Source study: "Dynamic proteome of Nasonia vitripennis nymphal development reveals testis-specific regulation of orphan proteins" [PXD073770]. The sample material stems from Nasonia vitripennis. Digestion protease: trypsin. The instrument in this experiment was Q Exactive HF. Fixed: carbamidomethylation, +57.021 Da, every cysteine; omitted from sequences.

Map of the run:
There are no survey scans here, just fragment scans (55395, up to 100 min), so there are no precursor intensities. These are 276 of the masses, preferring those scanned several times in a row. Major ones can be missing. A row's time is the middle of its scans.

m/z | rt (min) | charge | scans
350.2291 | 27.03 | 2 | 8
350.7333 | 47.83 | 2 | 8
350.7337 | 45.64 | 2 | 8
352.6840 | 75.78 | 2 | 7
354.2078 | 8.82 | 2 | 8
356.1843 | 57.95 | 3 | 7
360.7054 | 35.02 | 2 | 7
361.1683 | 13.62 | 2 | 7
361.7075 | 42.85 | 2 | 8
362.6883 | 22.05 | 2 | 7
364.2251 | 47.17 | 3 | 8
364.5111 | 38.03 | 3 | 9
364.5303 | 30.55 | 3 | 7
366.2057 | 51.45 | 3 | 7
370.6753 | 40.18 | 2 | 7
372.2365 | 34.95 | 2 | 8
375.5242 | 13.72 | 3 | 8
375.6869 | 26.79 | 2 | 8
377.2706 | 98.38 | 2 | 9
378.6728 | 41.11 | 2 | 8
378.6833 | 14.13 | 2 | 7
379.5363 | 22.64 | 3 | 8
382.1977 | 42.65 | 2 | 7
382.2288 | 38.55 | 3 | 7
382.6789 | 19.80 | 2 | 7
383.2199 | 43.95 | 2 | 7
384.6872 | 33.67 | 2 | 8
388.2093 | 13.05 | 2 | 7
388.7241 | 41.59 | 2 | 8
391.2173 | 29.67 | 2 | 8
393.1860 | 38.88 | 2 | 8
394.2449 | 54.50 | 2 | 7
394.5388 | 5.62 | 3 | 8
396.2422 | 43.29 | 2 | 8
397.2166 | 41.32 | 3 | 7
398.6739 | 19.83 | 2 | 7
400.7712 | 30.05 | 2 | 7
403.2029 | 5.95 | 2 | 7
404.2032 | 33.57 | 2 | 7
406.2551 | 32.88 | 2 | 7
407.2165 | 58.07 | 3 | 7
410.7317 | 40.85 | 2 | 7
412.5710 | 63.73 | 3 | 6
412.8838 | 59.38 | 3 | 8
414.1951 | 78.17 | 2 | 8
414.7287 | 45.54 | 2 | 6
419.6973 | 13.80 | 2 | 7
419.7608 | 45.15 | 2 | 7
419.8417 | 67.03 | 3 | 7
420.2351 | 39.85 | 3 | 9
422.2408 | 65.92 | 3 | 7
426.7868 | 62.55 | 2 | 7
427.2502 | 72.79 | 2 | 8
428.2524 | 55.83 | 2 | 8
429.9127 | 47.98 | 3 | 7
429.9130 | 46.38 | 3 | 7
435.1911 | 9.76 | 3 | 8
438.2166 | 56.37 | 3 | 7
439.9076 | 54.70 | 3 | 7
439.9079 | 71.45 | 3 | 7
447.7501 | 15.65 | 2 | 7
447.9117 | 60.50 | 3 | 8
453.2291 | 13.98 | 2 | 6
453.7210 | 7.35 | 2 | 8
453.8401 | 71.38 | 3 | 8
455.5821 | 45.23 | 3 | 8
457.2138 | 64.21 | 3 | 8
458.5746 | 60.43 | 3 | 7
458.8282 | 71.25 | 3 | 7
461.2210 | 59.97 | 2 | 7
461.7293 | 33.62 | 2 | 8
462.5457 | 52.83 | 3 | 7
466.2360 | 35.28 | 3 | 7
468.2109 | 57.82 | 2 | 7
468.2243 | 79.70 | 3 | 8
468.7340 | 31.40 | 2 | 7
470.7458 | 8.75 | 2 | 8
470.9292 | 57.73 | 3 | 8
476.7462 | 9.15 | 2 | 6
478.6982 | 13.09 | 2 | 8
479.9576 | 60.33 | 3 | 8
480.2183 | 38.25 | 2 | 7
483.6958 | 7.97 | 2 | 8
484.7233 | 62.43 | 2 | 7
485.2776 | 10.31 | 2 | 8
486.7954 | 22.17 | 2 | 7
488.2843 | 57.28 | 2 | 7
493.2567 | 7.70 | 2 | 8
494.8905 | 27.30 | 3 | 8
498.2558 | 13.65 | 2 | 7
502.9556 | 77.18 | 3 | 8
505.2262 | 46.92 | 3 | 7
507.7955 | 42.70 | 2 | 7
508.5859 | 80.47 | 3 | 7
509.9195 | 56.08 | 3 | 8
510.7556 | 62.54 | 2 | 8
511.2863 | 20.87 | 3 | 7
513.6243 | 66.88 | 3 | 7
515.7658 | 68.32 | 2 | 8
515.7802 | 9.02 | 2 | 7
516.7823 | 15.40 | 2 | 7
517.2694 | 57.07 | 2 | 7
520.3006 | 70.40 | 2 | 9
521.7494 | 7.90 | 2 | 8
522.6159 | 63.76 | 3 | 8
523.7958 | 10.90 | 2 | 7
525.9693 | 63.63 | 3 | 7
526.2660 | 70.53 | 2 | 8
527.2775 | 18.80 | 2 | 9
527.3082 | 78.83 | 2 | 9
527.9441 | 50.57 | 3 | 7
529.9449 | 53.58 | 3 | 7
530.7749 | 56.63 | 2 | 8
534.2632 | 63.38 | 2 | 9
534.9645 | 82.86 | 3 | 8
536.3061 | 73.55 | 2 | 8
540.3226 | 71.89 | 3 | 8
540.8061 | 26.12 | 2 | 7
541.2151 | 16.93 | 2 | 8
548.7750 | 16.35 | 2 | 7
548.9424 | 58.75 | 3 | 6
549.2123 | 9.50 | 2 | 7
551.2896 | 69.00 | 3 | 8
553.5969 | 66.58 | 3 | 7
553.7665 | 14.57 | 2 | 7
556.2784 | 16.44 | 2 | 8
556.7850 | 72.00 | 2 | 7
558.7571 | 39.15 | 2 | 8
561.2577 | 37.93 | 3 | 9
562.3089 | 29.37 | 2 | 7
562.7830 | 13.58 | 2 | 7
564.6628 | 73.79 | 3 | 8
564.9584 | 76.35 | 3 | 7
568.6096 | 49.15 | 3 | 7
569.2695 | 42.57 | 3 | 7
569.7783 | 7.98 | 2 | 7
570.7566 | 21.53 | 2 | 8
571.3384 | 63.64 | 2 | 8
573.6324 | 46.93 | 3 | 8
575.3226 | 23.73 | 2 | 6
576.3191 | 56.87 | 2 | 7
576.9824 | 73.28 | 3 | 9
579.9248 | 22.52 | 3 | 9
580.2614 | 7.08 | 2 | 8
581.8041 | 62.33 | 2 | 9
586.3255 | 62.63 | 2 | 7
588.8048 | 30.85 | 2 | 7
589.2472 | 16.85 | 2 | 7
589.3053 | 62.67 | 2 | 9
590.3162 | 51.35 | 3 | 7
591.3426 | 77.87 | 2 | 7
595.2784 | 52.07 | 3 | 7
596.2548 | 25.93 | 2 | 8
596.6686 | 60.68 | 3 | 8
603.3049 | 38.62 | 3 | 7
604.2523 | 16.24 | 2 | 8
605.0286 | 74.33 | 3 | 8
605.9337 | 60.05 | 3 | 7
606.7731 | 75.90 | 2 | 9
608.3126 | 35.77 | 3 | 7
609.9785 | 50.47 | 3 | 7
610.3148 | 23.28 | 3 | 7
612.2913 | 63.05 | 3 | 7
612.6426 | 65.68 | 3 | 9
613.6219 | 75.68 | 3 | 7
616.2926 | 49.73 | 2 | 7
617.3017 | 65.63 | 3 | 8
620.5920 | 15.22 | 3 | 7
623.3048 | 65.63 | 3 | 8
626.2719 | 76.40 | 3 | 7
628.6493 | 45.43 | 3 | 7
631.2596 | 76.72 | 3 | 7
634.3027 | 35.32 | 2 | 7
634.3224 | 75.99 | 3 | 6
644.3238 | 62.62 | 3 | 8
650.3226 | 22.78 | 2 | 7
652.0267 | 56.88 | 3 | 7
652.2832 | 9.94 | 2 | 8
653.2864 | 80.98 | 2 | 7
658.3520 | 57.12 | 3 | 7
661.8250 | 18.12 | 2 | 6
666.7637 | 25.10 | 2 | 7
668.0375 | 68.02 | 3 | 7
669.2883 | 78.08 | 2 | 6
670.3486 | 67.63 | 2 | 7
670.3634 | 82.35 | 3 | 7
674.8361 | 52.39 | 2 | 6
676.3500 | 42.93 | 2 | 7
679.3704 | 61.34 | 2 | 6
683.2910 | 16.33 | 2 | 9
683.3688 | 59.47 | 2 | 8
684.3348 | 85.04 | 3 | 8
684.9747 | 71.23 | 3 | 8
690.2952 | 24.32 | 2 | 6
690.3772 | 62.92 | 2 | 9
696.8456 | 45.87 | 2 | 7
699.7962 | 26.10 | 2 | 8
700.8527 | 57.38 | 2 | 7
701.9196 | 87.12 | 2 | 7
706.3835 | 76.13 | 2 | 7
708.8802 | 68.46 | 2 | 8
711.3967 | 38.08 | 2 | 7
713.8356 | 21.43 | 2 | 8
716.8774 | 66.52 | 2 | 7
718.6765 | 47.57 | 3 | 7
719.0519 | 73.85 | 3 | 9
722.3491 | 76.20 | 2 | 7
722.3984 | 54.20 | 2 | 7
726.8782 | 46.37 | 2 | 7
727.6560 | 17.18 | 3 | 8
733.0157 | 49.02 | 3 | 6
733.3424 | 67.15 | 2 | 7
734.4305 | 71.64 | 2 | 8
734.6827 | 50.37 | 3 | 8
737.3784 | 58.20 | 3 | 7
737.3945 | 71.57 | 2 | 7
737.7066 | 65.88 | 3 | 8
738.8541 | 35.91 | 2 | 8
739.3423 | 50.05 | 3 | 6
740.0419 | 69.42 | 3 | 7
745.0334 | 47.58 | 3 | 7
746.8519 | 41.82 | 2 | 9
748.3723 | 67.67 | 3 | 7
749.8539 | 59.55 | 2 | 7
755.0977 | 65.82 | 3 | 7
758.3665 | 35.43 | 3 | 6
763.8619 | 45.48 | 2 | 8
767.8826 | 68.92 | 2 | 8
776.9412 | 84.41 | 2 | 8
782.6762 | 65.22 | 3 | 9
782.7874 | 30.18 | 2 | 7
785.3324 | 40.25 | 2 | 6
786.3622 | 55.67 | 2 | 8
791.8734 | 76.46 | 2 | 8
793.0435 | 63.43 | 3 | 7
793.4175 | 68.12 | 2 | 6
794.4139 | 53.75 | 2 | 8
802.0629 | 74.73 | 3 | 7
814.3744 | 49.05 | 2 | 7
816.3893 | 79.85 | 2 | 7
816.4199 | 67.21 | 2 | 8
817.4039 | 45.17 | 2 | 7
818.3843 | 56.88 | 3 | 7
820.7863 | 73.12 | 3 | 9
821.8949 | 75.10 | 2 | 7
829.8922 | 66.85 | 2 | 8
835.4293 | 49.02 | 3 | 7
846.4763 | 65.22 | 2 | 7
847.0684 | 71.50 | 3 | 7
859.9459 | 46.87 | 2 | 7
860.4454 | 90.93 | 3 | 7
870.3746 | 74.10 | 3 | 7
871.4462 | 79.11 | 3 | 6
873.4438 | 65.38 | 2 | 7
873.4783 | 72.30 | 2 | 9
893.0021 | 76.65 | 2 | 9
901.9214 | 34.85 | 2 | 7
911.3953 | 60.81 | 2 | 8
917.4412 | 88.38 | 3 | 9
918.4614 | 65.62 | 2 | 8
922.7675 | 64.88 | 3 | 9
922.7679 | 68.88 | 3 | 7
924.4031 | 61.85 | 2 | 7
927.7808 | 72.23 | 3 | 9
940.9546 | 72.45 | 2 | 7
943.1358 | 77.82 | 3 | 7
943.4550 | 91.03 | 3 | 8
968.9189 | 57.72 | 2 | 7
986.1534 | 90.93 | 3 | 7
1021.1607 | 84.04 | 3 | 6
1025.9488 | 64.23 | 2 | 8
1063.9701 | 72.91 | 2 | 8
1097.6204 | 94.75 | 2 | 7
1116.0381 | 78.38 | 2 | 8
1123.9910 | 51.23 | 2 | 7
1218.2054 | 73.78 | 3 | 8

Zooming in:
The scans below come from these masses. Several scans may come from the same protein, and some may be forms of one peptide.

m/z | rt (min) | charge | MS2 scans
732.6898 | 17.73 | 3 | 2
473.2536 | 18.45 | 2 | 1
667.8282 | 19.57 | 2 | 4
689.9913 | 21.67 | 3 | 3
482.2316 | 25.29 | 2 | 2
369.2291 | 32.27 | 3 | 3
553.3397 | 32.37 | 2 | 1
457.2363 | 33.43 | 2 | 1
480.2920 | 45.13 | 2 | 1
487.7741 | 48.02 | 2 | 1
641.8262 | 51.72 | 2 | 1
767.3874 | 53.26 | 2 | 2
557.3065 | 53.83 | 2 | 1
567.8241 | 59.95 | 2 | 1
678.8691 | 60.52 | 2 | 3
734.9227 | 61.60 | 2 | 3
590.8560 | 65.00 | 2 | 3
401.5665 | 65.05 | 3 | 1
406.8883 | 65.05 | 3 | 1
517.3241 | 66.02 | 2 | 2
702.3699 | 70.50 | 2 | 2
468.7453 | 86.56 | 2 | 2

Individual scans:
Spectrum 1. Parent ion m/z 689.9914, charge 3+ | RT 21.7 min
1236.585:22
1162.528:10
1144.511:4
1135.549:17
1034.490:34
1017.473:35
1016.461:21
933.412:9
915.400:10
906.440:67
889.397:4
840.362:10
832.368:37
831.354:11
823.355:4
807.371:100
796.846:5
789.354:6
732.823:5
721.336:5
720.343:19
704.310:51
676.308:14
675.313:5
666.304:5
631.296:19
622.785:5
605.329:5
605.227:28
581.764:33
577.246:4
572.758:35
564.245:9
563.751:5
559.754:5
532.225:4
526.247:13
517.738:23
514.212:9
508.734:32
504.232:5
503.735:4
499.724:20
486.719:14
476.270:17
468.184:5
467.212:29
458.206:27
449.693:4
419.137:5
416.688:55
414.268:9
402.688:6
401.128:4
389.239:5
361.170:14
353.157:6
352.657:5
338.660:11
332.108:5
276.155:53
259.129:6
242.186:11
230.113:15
Possible identities:
1. GSAHDHVQTTQVSDESLKE (high, 99%)
From: T-complex protein 1 subunit gamma (A0A7M6UMW5)
Matched peaks: [(807.37, "y7"), (906.44, "y8"), (416.69, "b8++"), (276.16, "y2"), (704.31, "b7"), (832.37, "b8"), (1017.47, "y9-NH3"), (572.76, "b11-H2O++"), (1034.49, "y9"), (581.76, "b11++"), (508.73, "b10-H2O++"), (467.21, "b9++"), (458.21, "b9-H2O++"), (517.74, "b10++"), (1236.59, "y11"), (1016.46, "b10-H2O"), (720.34, "y6"), (631.30, "b12++"), (476.27, "y4"), (1135.55, "y10"), (230.11, "int QT"), (242.19, "int LK"), (831.35, "b16-H2O++"), (915.40, "b9-H2O"), (840.36, "b16++"), (1162.53, "b11"), (933.41, "b9"), (789.35, "y7-H2O"), (259.13, "y2-NH3"), (353.16, "b4"), (389.24, "y3"), (419.14, "int SDES"), (332.11, "int SDE"), (796.85, "b15++"), (622.79, "b12-NH3++"), (559.75, "y10-NH3++"), (352.66, "b7++"), (468.18, "b5"), (666.30, "b13-NH3++"), (1144.51, "b11-H2O")]

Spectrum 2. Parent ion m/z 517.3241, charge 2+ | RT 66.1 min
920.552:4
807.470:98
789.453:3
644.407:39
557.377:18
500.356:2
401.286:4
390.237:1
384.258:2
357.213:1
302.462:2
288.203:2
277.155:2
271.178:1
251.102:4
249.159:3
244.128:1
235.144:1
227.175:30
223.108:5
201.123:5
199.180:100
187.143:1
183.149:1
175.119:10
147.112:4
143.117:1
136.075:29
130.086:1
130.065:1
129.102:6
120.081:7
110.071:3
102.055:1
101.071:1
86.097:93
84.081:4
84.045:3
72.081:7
Possible identities:
1. LIYSGVLLR (high, 99%)
From: 26S proteasome non-ATPase regulatory subunit 5 (100121384, A0A7M7G656)
Matched peaks: [(199.18, "a2"), (807.47, "y7"), (86.10, "L/I immonium"), (644.41, "y6"), (227.18, "b2"), (136.08, "Y immonium"), (557.38, "y5"), (175.12, "y1"), (72.08, "V immonium"), (223.11, "int YS-CO"), (401.29, "y3"), (920.55, "y8"), (251.10, "int YS"), (249.16, "int IY-CO"), (789.45, "y7-H2O"), (288.20, "y2"), (500.36, "y4"), (384.26, "y3-NH3"), (277.16, "int IY"), (271.18, "y2-NH3"), (357.21, "int SGVL"), (390.24, "b3"), (244.13, "int SGV")]

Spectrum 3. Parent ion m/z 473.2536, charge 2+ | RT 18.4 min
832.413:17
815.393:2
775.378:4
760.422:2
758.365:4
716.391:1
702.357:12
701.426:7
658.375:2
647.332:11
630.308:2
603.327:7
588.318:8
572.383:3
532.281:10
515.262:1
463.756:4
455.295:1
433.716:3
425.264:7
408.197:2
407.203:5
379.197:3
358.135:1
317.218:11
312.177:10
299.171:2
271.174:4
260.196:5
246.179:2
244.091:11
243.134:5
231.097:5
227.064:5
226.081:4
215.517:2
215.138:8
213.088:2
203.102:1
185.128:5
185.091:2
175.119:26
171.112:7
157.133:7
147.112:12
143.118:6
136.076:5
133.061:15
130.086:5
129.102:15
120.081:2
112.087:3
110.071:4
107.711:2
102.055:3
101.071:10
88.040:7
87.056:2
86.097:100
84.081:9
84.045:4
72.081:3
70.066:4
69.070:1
Possible identities:
1. IGQNTDGLK (high, 99%)
From: 26S proteasome non-ATPase regulatory subunit 5 (100121384, A0A7M7G656)
Matched peaks: [(86.10, "L/I immonium"), (832.41, "y8"), (129.10, "y1-H2O"), (147.11, "y1"), (317.22, "y3"), (647.33, "y6"), (101.07, "Q immonium"), (84.08, "K-NH3 immonium"), (88.04, "D immonium"), (171.11, "b2"), (143.12, "a2"), (260.20, "y2"), (130.09, "y1-NH3"), (84.05, "Q-NH3 immonium"), (271.17, "a3"), (758.37, "y7-NH3"), (379.20, "y7-H2O++"), (815.39, "y8-NH3"), (299.17, "b3"), (408.20, "y8-NH3++"), (87.06, "N immonium"), (630.31, "y6-NH3")]

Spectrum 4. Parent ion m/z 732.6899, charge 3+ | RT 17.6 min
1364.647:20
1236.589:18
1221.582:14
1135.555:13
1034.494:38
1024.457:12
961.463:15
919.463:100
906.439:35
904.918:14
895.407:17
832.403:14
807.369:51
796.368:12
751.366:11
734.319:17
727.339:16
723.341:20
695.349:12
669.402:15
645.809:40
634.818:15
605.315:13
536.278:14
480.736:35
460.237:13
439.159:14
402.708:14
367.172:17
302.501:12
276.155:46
Against scan 1, this peptide measures about 128.10 Da heavier. Shared peaks include scan 1's y2, y7, y8, y9, y10 and y11. Shifted by that mass, divided by the ion's charge: scan 1's b7 to 832.40 (b8 here), b8++ to 480.74 (b9++ here), b11++ to 645.81 (b12++ here), b12++ to 695.35 (b13++ here).
Possible identities:
1. KGSAHDHVQTTQVSDESLKE (fairly high, 90%)
From: T-complex protein 1 subunit gamma (A0A7M6UMW5)
Matched peaks: [(807.37, "y7"), (276.16, "y2"), (645.81, "b12++"), (1034.49, "y9"), (480.74, "b9++"), (906.44, "y8"), (1364.65, "y12"), (1236.59, "y11"), (895.41, "b17-H2O++"), (367.17, "b7++"), (832.40, "b8"), (1135.56, "y10"), (605.32, "y5"), (796.37, "b15++"), (695.35, "b13++")]

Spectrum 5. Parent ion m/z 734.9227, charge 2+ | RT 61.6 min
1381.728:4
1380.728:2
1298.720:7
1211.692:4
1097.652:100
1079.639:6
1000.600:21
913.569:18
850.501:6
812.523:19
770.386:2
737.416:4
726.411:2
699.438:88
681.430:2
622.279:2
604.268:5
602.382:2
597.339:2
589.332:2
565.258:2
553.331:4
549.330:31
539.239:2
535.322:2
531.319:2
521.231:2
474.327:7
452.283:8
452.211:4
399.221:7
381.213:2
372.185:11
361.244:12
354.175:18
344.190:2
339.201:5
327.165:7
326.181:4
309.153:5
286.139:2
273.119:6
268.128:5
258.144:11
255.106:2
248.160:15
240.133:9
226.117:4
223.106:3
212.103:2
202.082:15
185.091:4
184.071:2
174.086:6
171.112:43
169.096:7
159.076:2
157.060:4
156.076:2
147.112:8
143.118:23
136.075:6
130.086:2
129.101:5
Possible identities:
1. VASNPSTLPQLLTK (high, 99%)
From: 26S proteasome non-ATPase regulatory subunit 5 (100121384, A0A7M7G656)
Matched peaks: [(1097.65, "y10"), (699.44, "y6"), (171.11, "b2"), (549.33, "y10++"), (143.12, "a2"), (1000.60, "y9"), (812.52, "y7"), (354.18, "b4-H2O"), (913.57, "y8"), (202.08, "int SN"), (248.16, "y2"), (361.24, "y3"), (372.19, "b4"), (258.14, "b3"), (240.13, "b3-H2O"), (147.11, "y1"), (452.28, "int LPQL"), (474.33, "y4"), (399.22, "int PSTL"), (1298.72, "y12"), (273.12, "int ASN"), (1079.64, "y10-H2O"), (174.09, "int SN-CO"), (339.20, "int LPQ"), (129.10, "y1-H2O"), (268.13, "int PST-H2O"), (1211.69, "y11"), (226.12, "int PQ"), (553.33, "int PQLLT"), (185.09, "int PS"), (452.21, "b5-NH3"), (344.19, "a4"), (130.09, "y1-NH3"), (681.43, "y6-H2O"), (184.07, "int SN-H2O"), (539.24, "b6-NH3"), (286.14, "int PST"), (212.10, "int NP"), (159.08, "int AS"), (602.38, "y5"), (726.41, "precursor-NH3++"), (255.11, "int ASN-H2O")]

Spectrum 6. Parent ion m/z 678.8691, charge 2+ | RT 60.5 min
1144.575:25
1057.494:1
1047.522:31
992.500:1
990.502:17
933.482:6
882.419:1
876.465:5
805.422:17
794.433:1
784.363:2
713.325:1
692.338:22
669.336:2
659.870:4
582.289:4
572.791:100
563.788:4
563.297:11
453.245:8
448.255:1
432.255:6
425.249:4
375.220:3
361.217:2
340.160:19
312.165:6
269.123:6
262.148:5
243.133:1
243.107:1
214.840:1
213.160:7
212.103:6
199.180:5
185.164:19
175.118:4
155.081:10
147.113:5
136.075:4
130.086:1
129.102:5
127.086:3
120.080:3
Possible identities:
1. LVPGGGAIEMAVSR (high, 99%)
From: T-complex protein 1 subunit gamma (A0A7M6UMW5)
Matched peaks: [(572.79, "y12++"), (1047.52, "y11"), (1144.58, "y12"), (692.34, "y6"), (340.16, "int PGGGA"), (185.16, "a2"), (805.42, "y7"), (990.50, "y10"), (563.30, "y5"), (155.08, "int PG"), (453.25, "int PGGGAI"), (213.16, "b2"), (212.10, "int PGG"), (269.12, "int PGGG"), (933.48, "y9"), (432.26, "y4"), (876.47, "y8"), (262.15, "y2"), (563.79, "y12-H2O++"), (175.12, "y1"), (127.09, "int PG-CO"), (361.22, "y3"), (243.11, "int GGGA"), (243.13, "int IE"), (794.43, "b9")]

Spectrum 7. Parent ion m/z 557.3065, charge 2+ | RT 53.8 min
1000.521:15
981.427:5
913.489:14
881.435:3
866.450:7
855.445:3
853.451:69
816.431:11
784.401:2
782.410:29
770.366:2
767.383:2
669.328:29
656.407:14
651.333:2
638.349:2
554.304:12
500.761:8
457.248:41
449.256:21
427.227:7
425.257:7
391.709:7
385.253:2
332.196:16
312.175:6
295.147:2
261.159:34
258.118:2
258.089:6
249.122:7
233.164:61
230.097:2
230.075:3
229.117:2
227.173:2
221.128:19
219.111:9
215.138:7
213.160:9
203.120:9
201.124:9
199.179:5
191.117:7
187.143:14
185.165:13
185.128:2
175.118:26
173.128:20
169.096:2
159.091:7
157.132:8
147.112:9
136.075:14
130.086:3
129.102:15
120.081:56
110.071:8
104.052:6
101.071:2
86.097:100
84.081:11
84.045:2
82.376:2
Possible identities:
1. IFALDEIHR (high, 99%)
From: 26S proteasome non-ATPase regulatory subunit 5 (100121384, A0A7M7G656)
Matched peaks: [(86.10, "L/I immonium"), (853.45, "y7"), (233.16, "a2"), (120.08, "F immonium"), (261.16, "b2"), (669.33, "y5"), (782.41, "y6"), (175.12, "y1"), (332.20, "b3"), (1000.52, "y8"), (554.30, "y4"), (201.12, "int LD-CO"), (219.11, "int FA"), (157.13, "int AL-CO"), (500.76, "y8++"), (110.07, "H immonium"), (191.12, "int FA-CO"), (427.23, "y7++"), (391.71, "y6++"), (425.26, "y3"), (312.18, "y2"), (185.13, "int AL"), (229.12, "int LD"), (295.15, "y2-NH3"), (84.05, "E-H2O immonium")]

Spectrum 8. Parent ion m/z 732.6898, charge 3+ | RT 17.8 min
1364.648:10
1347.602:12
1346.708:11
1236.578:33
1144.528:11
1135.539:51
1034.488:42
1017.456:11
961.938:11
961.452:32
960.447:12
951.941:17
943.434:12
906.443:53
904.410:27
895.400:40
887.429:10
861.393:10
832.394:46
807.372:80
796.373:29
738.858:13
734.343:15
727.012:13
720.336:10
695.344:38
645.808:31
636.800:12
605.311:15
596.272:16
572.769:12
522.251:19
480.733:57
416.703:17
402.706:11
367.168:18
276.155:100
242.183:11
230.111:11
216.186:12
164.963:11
Same precursor as scan 4 and at about the same time. Shared peaks include that scan's y2, y5, y7, y8, y9, y10, y11 and y12.
Possible identities:
1. KGSAHDHVQTTQVSDESLKE (high, 99%)
From: T-complex protein 1 subunit gamma (A0A7M6UMW5)
Matched peaks: [(276.16, "y2"), (807.37, "y7"), (480.73, "b9++"), (906.44, "y8"), (1135.54, "y10"), (832.39, "b8"), (1034.49, "y9"), (895.40, "b17-H2O++"), (695.34, "b13++"), (1236.58, "y11"), (645.81, "b12++"), (796.37, "b15++"), (904.41, "b17++"), (522.25, "b10-H2O++"), (367.17, "b7++"), (416.70, "b8++"), (951.94, "b18-H2O++"), (596.27, "b6"), (605.31, "y5"), (727.01, "precursor-NH3+++"), (738.86, "b14++"), (960.45, "b9"), (636.80, "b12-H2O++"), (1347.60, "y12-NH3"), (943.43, "b9-NH3"), (572.77, "b11-H2O++"), (230.11, "int QT"), (242.18, "int LK"), (1144.53, "b11-H2O"), (1017.46, "y9-NH3"), (1364.65, "y12"), (720.34, "y6")]

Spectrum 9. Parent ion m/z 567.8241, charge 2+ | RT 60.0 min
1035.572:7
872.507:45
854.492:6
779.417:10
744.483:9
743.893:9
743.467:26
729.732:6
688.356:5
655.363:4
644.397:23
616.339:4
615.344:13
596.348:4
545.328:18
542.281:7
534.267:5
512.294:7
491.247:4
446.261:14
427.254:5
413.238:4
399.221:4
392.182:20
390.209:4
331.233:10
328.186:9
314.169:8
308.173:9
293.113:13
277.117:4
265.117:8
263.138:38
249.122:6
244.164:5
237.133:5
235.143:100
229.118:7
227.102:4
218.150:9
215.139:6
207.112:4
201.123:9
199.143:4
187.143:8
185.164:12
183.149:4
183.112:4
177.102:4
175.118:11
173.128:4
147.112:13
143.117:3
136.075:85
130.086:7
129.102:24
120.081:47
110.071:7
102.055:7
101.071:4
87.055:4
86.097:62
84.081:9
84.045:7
Possible identities:
1. VYEVVVDIAK (high, 99%)
From: 26S proteasome non-ATPase regulatory subunit 5 (100121384, A0A7M7G656)
Matched peaks: [(235.14, "a2"), (136.08, "Y immonium"), (86.10, "L/I immonium"), (872.51, "y8"), (263.14, "b2"), (743.47, "y7"), (129.10, "y1-H2O"), (644.40, "y6"), (392.18, "b3"), (545.33, "y5"), (446.26, "y4"), (147.11, "y1"), (293.11, "int YE"), (331.23, "y3"), (84.08, "K-NH3 immonium"), (218.15, "y2"), (328.19, "int EVV"), (201.12, "y2-NH3"), (265.12, "int YE-CO"), (314.17, "int VVD"), (1035.57, "y9"), (84.05, "E-H2O immonium"), (102.06, "E immonium"), (130.09, "y1-NH3"), (229.12, "int EV"), (854.49, "y8-H2O"), (427.25, "int EVVV"), (399.22, "int VDIA"), (413.24, "int VVVD"), (199.14, "int VV"), (491.25, "b4")]

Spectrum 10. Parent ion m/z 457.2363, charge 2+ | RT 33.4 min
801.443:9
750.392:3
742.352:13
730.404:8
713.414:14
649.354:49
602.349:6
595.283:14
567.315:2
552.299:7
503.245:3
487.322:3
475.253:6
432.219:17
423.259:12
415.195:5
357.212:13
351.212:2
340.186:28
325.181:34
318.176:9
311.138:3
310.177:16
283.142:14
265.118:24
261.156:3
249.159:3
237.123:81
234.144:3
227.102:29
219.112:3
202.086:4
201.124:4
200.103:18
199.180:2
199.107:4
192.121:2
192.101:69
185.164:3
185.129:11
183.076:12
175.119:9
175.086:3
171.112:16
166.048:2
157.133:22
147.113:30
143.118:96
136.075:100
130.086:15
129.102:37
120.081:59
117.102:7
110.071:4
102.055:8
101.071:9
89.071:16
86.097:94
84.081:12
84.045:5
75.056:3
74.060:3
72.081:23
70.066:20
Possible identities:
1. YTPEIYK (high, 99%)
From: 26S proteasome non-ATPase regulatory subunit 5 (100121384, A0A7M7G656)
Matched peaks: [(136.08, "Y immonium"), (86.10, "L/I immonium"), (237.12, "a2"), (649.35, "y5"), (129.10, "y1-H2O"), (325.18, "y5++"), (147.11, "y1"), (227.10, "int PE"), (340.19, "int PEI"), (265.12, "b2"), (70.07, "P immonium"), (310.18, "y2"), (130.09, "y1-NH3"), (84.08, "K-NH3 immonium"), (423.26, "y3"), (102.06, "E immonium"), (552.30, "y4"), (84.05, "E-H2O immonium"), (199.11, "int TP"), (503.25, "int PEIY"), (74.06, "T immonium")]
Likely also present: GIFYNGNK, charge 2, m/z 456.73; its peaks: b2 171.11, y2 261.16, y3 318.18, y4 432.22, b5 595.28, y6 742.35

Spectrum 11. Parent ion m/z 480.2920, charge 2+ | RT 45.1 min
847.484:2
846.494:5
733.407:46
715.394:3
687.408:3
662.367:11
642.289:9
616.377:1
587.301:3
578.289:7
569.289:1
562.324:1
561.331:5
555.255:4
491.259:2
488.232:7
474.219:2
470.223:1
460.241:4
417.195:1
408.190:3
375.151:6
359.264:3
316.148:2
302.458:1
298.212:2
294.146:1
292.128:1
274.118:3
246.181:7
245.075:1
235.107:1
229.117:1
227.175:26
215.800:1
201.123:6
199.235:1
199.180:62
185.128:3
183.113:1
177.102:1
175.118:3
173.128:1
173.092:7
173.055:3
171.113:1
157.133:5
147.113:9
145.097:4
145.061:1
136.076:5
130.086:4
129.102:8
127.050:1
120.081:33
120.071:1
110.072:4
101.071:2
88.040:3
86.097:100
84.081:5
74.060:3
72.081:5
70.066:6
Possible identities:
1. LLATSDIVK (high, 99%)
From: 26S proteasome non-ATPase regulatory subunit 5 (100121384, A0A7M7G656)
Matched peaks: [(86.10, "L/I immonium"), (199.18, "a2"), (733.41, "y7"), (227.18, "b2"), (662.37, "y6"), (147.11, "y1"), (129.10, "y1-H2O"), (173.09, "int AT"), (246.18, "y2"), (375.15, "int ATSD"), (201.12, "int DI-CO"), (72.08, "V immonium"), (561.33, "y5"), (846.49, "y8"), (157.13, "int LA-CO"), (84.08, "K-NH3 immonium"), (145.10, "int AT-CO"), (130.09, "y1-NH3"), (359.26, "y3"), (185.13, "int LA"), (715.39, "y7-H2O"), (74.06, "T immonium"), (88.04, "D immonium"), (316.15, "int SDI"), (298.21, "b3"), (417.20, "int TSDI"), (229.12, "int DI")]

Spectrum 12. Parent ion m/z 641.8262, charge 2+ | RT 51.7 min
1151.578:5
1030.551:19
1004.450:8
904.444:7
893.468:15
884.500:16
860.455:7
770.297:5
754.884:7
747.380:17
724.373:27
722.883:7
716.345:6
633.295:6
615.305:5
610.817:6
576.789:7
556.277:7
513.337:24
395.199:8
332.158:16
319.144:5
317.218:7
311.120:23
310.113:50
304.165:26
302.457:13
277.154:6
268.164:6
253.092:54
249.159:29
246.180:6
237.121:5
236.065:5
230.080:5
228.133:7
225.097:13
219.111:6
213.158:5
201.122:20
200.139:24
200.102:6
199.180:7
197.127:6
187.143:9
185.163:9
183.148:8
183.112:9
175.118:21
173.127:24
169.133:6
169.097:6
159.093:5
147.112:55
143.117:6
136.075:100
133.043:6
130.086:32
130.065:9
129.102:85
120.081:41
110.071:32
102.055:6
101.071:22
Possible identities:
1. DHGIW[Dioxidation]EPVAVK (fairly high, 85%)
From: T-complex protein 1 subunit gamma (A0A7M6UMW5)
Matched peaks: [(129.10, "y1-H2O"), (147.11, "y1"), (253.09, "b2"), (310.11, "b3"), (110.07, "H immonium"), (130.09, "y1-NH3"), (513.34, "y5"), (1030.55, "y9"), (225.10, "a2"), (317.22, "y3"), (860.46, "y7"), (268.16, "int PVA"), (246.18, "y2"), (102.06, "E immonium"), (159.09, "W immonium")]

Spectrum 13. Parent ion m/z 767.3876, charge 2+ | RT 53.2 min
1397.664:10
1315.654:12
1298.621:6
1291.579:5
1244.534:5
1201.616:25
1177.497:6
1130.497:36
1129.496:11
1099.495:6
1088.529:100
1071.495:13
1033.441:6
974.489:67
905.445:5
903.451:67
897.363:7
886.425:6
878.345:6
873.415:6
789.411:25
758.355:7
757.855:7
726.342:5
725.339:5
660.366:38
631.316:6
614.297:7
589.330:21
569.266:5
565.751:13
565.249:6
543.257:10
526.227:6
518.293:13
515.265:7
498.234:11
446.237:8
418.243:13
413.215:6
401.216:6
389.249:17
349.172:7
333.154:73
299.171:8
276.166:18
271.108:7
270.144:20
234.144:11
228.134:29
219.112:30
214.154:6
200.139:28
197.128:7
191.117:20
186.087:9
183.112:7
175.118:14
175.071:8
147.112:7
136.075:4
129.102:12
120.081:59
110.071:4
Possible identities:
1. FANLNANEAAEITR (high, 99%)
From: 26S proteasome non-ATPase regulatory subunit 5 (100121384, A0A7M7G656)
Matched peaks: [(1088.53, "y10"), (333.15, "b3"), (974.49, "y9"), (903.45, "y8"), (120.08, "F immonium"), (660.37, "y6"), (219.11, "b2"), (228.13, "int NL"), (200.14, "int NL-CO"), (1201.62, "y11"), (789.41, "y7"), (589.33, "y5"), (191.12, "a2"), (276.17, "y2"), (389.25, "y3"), (175.12, "y1"), (1071.50, "y10-NH3"), (518.29, "y4"), (418.24, "a4"), (1315.65, "y12"), (543.26, "b5-NH3"), (186.09, "int AN"), (446.24, "b4"), (299.17, "int ANL"), (614.30, "b6-NH3"), (631.32, "b6"), (886.43, "y8-NH3"), (1298.62, "y12-NH3"), (413.22, "int ANLN")]

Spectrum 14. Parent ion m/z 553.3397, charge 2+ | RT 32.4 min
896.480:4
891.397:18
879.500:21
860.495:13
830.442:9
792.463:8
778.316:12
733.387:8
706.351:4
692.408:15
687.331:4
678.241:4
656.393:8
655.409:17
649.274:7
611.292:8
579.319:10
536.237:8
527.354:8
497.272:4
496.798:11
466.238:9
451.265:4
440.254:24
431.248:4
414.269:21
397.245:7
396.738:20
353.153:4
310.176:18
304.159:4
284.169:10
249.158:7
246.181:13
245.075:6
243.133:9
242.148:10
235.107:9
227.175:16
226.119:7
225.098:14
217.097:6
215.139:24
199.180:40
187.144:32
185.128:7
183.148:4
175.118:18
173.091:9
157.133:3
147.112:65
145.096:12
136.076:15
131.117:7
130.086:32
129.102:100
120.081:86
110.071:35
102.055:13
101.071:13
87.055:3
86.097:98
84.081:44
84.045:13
Possible identities:
1. LLSHQLPAVK (high, 99%)
From: 26S proteasome non-ATPase regulatory subunit 5 (100121384, A0A7M7G656)
Matched peaks: [(129.10, "y1-H2O"), (86.10, "L/I immonium"), (147.11, "y1"), (84.08, "K-NH3 immonium"), (199.18, "a2"), (110.07, "H immonium"), (130.09, "y1-NH3"), (440.25, "y8++"), (879.50, "y8"), (414.27, "y4"), (396.74, "y7++"), (655.41, "y6"), (227.18, "b2"), (692.41, "b6"), (225.10, "int SH"), (246.18, "y2"), (101.07, "Q immonium"), (84.05, "Q-NH3 immonium"), (860.50, "b8"), (496.80, "y9++"), (579.32, "b5"), (242.15, "int QL"), (466.24, "int LSHQ"), (792.46, "y7"), (527.35, "y5"), (397.25, "y4-NH3"), (431.25, "y8-H2O++"), (353.15, "int SHQ"), (451.27, "b4")]

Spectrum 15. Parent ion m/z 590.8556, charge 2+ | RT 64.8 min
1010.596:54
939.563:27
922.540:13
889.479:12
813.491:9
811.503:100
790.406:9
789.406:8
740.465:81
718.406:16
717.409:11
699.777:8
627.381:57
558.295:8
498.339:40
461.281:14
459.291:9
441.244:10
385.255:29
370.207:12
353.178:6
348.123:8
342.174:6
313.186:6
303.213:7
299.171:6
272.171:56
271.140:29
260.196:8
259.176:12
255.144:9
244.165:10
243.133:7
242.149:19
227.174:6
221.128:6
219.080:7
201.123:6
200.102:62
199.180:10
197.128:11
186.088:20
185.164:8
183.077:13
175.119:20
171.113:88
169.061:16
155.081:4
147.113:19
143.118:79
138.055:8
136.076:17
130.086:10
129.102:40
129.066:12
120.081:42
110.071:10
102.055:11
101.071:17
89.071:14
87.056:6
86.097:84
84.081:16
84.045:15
Possible identities:
1. AVAQALEIIPR (high, 99%)
From: T-complex protein 1 subunit gamma (A0A7M6UMW5)
Matched peaks: [(811.50, "y7"), (171.11, "b2"), (86.10, "L/I immonium"), (740.47, "y6"), (143.12, "a2"), (200.10, "int AQ"), (627.38, "y5"), (272.17, "y2"), (1010.60, "y9"), (498.34, "y4"), (271.14, "int AQA"), (385.26, "y3"), (939.56, "y8"), (175.12, "y1"), (242.15, "b3"), (101.07, "Q immonium"), (84.05, "E-H2O immonium"), (461.28, "y8-H2O++"), (922.54, "y8-NH3"), (370.21, "b4"), (102.06, "E immonium"), (441.24, "b5"), (199.18, "int II-CO"), (255.14, "y2-NH3"), (243.13, "int LE"), (313.19, "int QAL"), (353.18, "b4-NH3"), (299.17, "int VAQ"), (227.17, "int II")]

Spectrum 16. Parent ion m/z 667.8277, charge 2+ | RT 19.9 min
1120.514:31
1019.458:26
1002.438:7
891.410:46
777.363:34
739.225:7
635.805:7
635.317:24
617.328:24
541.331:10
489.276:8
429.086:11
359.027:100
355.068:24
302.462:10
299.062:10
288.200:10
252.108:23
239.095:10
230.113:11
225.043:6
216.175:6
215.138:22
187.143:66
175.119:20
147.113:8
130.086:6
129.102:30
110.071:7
Possible identities:
1. TLTQNCGANTVR (high, 99%)
From: T-complex protein 1 subunit gamma (A0A7M6UMW5)
Matched peaks: [(187.14, "a2"), (891.41, "y8"), (777.36, "y7"), (1120.51, "y10"), (1019.46, "y9"), (617.33, "y6"), (215.14, "b2"), (175.12, "y1"), (230.11, "int TQ"), (489.28, "y4"), (1002.44, "y9-NH3")]

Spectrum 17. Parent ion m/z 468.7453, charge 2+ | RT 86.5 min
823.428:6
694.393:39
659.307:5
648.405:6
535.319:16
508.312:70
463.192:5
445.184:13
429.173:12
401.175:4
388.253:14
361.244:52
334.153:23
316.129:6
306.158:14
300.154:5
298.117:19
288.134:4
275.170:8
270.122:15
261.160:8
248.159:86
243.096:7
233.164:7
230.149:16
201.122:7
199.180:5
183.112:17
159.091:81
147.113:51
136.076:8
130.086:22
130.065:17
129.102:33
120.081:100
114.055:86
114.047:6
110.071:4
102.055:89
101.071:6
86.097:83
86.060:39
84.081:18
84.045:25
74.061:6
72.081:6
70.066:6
Possible identities:
1. [Acetyl]-AEWFLTK (high, 99%)
From: 26S proteasome non-ATPase regulatory subunit 5 (100121384, A0A7M7G656)
Matched peaks: [(120.08, "F immonium"), (102.06, "E immonium"), (114.06, "b1"), (248.16, "y2"), (86.10, "L/I immonium"), (159.09, "W immonium"), (508.31, "y4"), (361.24, "y3"), (147.11, "y1"), (86.06, "a1"), (694.39, "y5"), (129.10, "y1-H2O"), (84.05, "E-H2O immonium"), (334.15, "int WF"), (130.09, "y1-NH3"), (298.12, "int EW-H2O"), (84.08, "K-NH3 immonium"), (230.15, "y2-H2O"), (306.16, "int WF-CO"), (429.17, "b3"), (261.16, "int FL"), (243.10, "b2"), (233.16, "int FL-CO"), (74.06, "T immonium"), (316.13, "int EW"), (823.43, "y6"), (288.13, "int EW-CO"), (401.18, "a3")]

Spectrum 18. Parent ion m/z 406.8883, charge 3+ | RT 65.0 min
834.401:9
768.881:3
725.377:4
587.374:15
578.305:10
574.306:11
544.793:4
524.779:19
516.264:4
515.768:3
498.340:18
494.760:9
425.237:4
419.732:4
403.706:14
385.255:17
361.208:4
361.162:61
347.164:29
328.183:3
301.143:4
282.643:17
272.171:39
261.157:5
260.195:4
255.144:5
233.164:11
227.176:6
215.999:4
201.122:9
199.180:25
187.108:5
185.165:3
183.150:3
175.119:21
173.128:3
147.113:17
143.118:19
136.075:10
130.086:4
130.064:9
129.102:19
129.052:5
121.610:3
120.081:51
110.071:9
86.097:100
Relative to scan 15, the neutral mass is about 37.95 Da heavier. The peaks in common include scan 15's y1, y2, y3 and y4.
Possible identities:
1. AVAQALEIIPR with a calcium ion in place of two protons (+37.947 Da); the site is not settled (fairly high, 90%)
From: T-complex protein 1 subunit gamma (A0A7M6UMW5)
Matched peaks: [(86.10, "L/I immonium"), (272.17, "y2"), (199.18, "int II-CO"), (175.12, "y1"), (143.12, "a2"), (524.78, "y9++"), (498.34, "y4"), (385.26, "y3"), (574.31, "y10++"), (834.40, "b8"), (227.18, "int II"), (255.14, "y2-NH3"), (516.26, "y9-NH3++"), (515.77, "y9-H2O++")]

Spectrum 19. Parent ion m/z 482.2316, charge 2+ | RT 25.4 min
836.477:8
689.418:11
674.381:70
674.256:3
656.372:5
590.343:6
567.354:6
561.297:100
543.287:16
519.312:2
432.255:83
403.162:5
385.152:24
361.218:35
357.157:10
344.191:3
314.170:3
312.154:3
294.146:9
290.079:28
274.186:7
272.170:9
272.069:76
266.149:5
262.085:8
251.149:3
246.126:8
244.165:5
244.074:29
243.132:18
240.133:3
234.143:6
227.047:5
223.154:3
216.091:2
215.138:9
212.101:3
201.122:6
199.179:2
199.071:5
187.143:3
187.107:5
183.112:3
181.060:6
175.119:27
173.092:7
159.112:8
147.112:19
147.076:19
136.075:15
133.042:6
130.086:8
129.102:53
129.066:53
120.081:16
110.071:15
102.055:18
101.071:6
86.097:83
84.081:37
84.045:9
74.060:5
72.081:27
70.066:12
Possible identities:
1. ECLEASVR (high, 99%)
From: 26S proteasome non-ATPase regulatory subunit 5 (100121384, A0A7M7G656)
Matched peaks: [(561.30, "y5"), (432.26, "y4"), (86.10, "L/I immonium"), (272.07, "b2-H2O"), (674.38, "y6"), (361.22, "y3"), (290.08, "b2"), (175.12, "y1"), (72.08, "V immonium"), (385.15, "b3-H2O"), (243.13, "int LE"), (102.06, "a1"), (543.29, "y5-H2O"), (215.14, "int LE-CO"), (84.05, "E-H2O immonium"), (159.11, "int SV-CO"), (262.09, "a2"), (274.19, "y2"), (133.04, "C(cam) immonium"), (656.37, "y6-H2O"), (187.11, "int SV"), (403.16, "b3"), (344.19, "y3-NH3"), (314.17, "int LEA")]

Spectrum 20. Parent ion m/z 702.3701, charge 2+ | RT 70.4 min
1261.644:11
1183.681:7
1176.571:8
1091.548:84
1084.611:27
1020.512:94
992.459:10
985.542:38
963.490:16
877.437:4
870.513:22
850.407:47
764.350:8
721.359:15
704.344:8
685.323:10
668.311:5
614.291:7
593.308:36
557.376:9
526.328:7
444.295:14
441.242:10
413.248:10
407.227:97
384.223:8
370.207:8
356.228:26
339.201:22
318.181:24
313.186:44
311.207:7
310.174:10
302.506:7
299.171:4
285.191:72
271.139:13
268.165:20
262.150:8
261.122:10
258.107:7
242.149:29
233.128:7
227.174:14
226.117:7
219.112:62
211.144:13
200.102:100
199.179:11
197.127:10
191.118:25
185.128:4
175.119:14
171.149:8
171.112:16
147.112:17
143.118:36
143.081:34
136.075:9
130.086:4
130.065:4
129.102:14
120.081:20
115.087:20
Possible identities:
1. AAGLAGIEQWPYK (high, 99%)
From: T-complex protein 1 subunit gamma (A0A7M6UMW5)
Matched peaks: [(200.10, "b3"), (407.23, "y3"), (1020.51, "y8"), (1091.55, "y9"), (285.19, "a4"), (850.41, "y6"), (313.19, "b4"), (593.31, "y4"), (143.12, "int GL-CO"), (143.08, "b2"), (242.15, "int AGL"), (356.23, "a5"), (115.09, "a2"), (147.11, "y1"), (171.11, "int GL"), (963.49, "y7"), (721.36, "y5"), (129.10, "y1-H2O"), (1261.64, "y11"), (441.24, "b6"), (413.25, "a6"), (261.12, "int PY"), (310.17, "y2"), (136.08, "Y immonium"), (384.22, "b5"), (704.34, "y5-NH3"), (258.11, "int EQ"), (233.13, "int PY-CO"), (299.17, "int GLAG"), (185.13, "int LA"), (130.09, "y1-NH3")]
Likely also present: AFVVDGQQIGLVR, charge 2, m/z 701.40; its peaks: y1 175.12, b2 219.11, b3 318.18, y5 557.38, y8 870.51, y9 985.54, y10 1084.61, y11 1183.68

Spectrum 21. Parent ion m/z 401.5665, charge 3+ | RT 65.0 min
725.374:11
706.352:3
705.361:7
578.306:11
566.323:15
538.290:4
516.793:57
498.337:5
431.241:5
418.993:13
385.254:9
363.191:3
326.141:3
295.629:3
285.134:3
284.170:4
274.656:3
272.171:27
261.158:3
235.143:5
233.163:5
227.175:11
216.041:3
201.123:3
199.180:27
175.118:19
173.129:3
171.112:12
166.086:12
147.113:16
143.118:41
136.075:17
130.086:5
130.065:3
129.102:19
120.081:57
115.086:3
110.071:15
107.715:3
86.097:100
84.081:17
Relative to scan 15, the neutral mass is about 21.98 Da heavier. Shared peaks include that scan's b2, y1, y2, y3 and y4.
Possible identities:
1. AVAQALEIIPR, carrying a sodium ion in place of a proton (+21.982 Da) at an undetermined site (fairly high, 90%)
From: T-complex protein 1 subunit gamma (A0A7M6UMW5)
Matched peaks: [(86.10, "L/I immonium"), (516.79, "y9++"), (143.12, "a2"), (199.18, "int II-CO"), (272.17, "y2"), (175.12, "y1"), (566.32, "y10++"), (171.11, "b2"), (227.18, "int II"), (385.25, "y3"), (705.36, "b7"), (498.34, "y4")]

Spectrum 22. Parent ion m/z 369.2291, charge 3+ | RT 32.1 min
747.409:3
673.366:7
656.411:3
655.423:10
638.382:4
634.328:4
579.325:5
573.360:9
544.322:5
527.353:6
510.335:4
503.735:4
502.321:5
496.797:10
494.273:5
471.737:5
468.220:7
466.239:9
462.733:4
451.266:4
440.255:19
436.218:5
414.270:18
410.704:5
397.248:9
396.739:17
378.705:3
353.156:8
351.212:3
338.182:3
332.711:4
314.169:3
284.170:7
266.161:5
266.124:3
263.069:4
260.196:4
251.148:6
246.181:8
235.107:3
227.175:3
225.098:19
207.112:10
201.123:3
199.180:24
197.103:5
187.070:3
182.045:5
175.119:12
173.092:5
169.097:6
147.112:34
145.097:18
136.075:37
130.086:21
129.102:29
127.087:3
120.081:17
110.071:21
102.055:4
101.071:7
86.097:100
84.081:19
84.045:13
Same neutral mass as scan 14, in a different charge state and at about the same time. The peaks in common include that scan's b5, y1, y2, y4, y5, y7++, y8++ and y9++.
Possible identities:
1. LLSHQLPAVK (high, 99%)
From: 26S proteasome non-ATPase regulatory subunit 5 (100121384, A0A7M7G656)
Matched peaks: [(86.10, "L/I immonium"), (147.11, "y1"), (129.10, "y1-H2O"), (199.18, "a2"), (130.09, "y1-NH3"), (110.07, "H immonium"), (440.26, "y8++"), (84.08, "K-NH3 immonium"), (225.10, "int SH"), (414.27, "y4"), (396.74, "y7++"), (84.05, "Q-NH3 immonium"), (496.80, "y9++"), (397.25, "y4-NH3"), (466.24, "int LSHQ"), (246.18, "y2"), (353.16, "int SHQ"), (101.07, "Q immonium"), (527.35, "y5"), (169.10, "int PA"), (579.33, "b5"), (197.10, "int SH-CO"), (451.27, "b4"), (638.38, "y6-NH3"), (266.12, "int HQ"), (201.12, "int LS"), (227.18, "b2"), (338.18, "int LSH")]

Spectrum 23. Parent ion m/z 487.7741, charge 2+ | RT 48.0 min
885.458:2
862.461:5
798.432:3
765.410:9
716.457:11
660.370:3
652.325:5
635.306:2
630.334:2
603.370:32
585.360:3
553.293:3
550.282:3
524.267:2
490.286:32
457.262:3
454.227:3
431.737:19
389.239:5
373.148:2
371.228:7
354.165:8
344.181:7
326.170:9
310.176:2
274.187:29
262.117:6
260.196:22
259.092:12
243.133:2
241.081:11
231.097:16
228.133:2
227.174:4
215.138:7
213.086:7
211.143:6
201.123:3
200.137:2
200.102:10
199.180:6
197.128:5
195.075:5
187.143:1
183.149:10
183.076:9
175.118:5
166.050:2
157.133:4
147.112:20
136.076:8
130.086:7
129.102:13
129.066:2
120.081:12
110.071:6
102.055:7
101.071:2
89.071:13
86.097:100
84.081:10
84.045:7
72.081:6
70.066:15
Possible identities:
1. EEILTEIK (high, 99%)
From: 26S proteasome non-ATPase regulatory subunit 5 (100121384, A0A7M7G656)
Matched peaks: [(86.10, "L/I immonium"), (603.37, "y5"), (490.29, "y4"), (260.20, "y2"), (147.11, "y1"), (231.10, "a2"), (129.10, "y1-H2O"), (259.09, "b2"), (716.46, "y6"), (241.08, "b2-H2O"), (84.08, "K-NH3 immonium"), (354.17, "b3-H2O"), (371.23, "y3-H2O"), (215.14, "int LT"), (130.09, "y1-NH3"), (102.06, "a1"), (84.05, "E-H2O immonium"), (344.18, "a3"), (199.18, "int IL-CO"), (389.24, "y3"), (197.13, "int LT-H2O"), (227.17, "int IL"), (457.26, "int EILT"), (585.36, "y5-H2O"), (243.13, "int EI"), (187.14, "int LT-CO")]

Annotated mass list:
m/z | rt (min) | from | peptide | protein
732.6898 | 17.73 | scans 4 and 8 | KGSAHDHVQTTQVSDESLKE | T-complex protein 1 subunit gamma (A0A7M6UMW5)
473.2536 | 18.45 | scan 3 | IGQNTDGLK | 26S proteasome non-ATPase regulatory subunit 5 (A0A7M7G656)
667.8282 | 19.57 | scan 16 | TLTQNCGANTVR | T-complex protein 1 subunit gamma (A0A7M6UMW5)
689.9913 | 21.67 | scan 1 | GSAHDHVQTTQVSDESLKE | T-complex protein 1 subunit gamma (A0A7M6UMW5)
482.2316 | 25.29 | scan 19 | ECLEASVR | 26S proteasome non-ATPase regulatory subunit 5 (A0A7M7G656)
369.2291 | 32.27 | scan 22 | LLSHQLPAVK | 26S proteasome non-ATPase regulatory subunit 5 (A0A7M7G656)
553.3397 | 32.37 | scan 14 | LLSHQLPAVK | 26S proteasome non-ATPase regulatory subunit 5 (A0A7M7G656)
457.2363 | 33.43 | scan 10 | YTPEIYK | 26S proteasome non-ATPase regulatory subunit 5 (A0A7M7G656)
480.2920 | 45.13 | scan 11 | LLATSDIVK | 26S proteasome non-ATPase regulatory subunit 5 (A0A7M7G656)
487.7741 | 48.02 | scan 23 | EEILTEIK | 26S proteasome non-ATPase regulatory subunit 5 (A0A7M7G656)
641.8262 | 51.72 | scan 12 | DHGIW[Dioxidation]EPVAVK | T-complex protein 1 subunit gamma (A0A7M6UMW5)
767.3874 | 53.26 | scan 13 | FANLNANEAAEITR | 26S proteasome non-ATPase regulatory subunit 5 (A0A7M7G656)
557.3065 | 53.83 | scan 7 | IFALDEIHR | 26S proteasome non-ATPase regulatory subunit 5 (A0A7M7G656)
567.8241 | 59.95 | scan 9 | VYEVVVDIAK | 26S proteasome non-ATPase regulatory subunit 5 (A0A7M7G656)
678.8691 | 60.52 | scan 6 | LVPGGGAIEMAVSR | T-complex protein 1 subunit gamma (A0A7M6UMW5)
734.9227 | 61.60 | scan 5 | VASNPSTLPQLLTK | 26S proteasome non-ATPase regulatory subunit 5 (A0A7M7G656)
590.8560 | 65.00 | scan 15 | AVAQALEIIPR | T-complex protein 1 subunit gamma (A0A7M6UMW5)
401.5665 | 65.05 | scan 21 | AVAQALEIIPR and a sodium ion in place of a proton (+21.982 Da), position not fixed by the fragments | T-complex protein 1 subunit gamma (A0A7M6UMW5)
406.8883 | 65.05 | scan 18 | AVAQALEIIPR with a calcium ion in place of two protons (+37.947 Da); the site is not settled | T-complex protein 1 subunit gamma (A0A7M6UMW5)
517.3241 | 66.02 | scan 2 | LIYSGVLLR | 26S proteasome non-ATPase regulatory subunit 5 (A0A7M7G656)
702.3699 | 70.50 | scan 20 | AAGLAGIEQWPYK | T-complex protein 1 subunit gamma (A0A7M6UMW5)
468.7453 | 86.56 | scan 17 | [Acetyl]-AEWFLTK | 26S proteasome non-ATPase regulatory subunit 5 (A0A7M7G656)

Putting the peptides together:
- Scans 1, 4, 6, 8, 12, 15, 16, 18, 20 and 21: 7 peptides of T-complex protein 1 subunit gamma (A0A7M6UMW5). These scans cover residues 410-423, 429-464, 494-504 and 531-550 of its 550 residues.
- Scans 2, 3, 5, 7, 9, 10, 11, 13, 14, 17, 19, 22 and 23: 12 peptides of 26S proteasome non-ATPase regulatory subunit 5 (100121384, A0A7M7G656). These scans cover residues 2-8, 22-29, 32-45, 87-126, 155-172, 177-185, 188-197 and 201-208 of its 504 residues.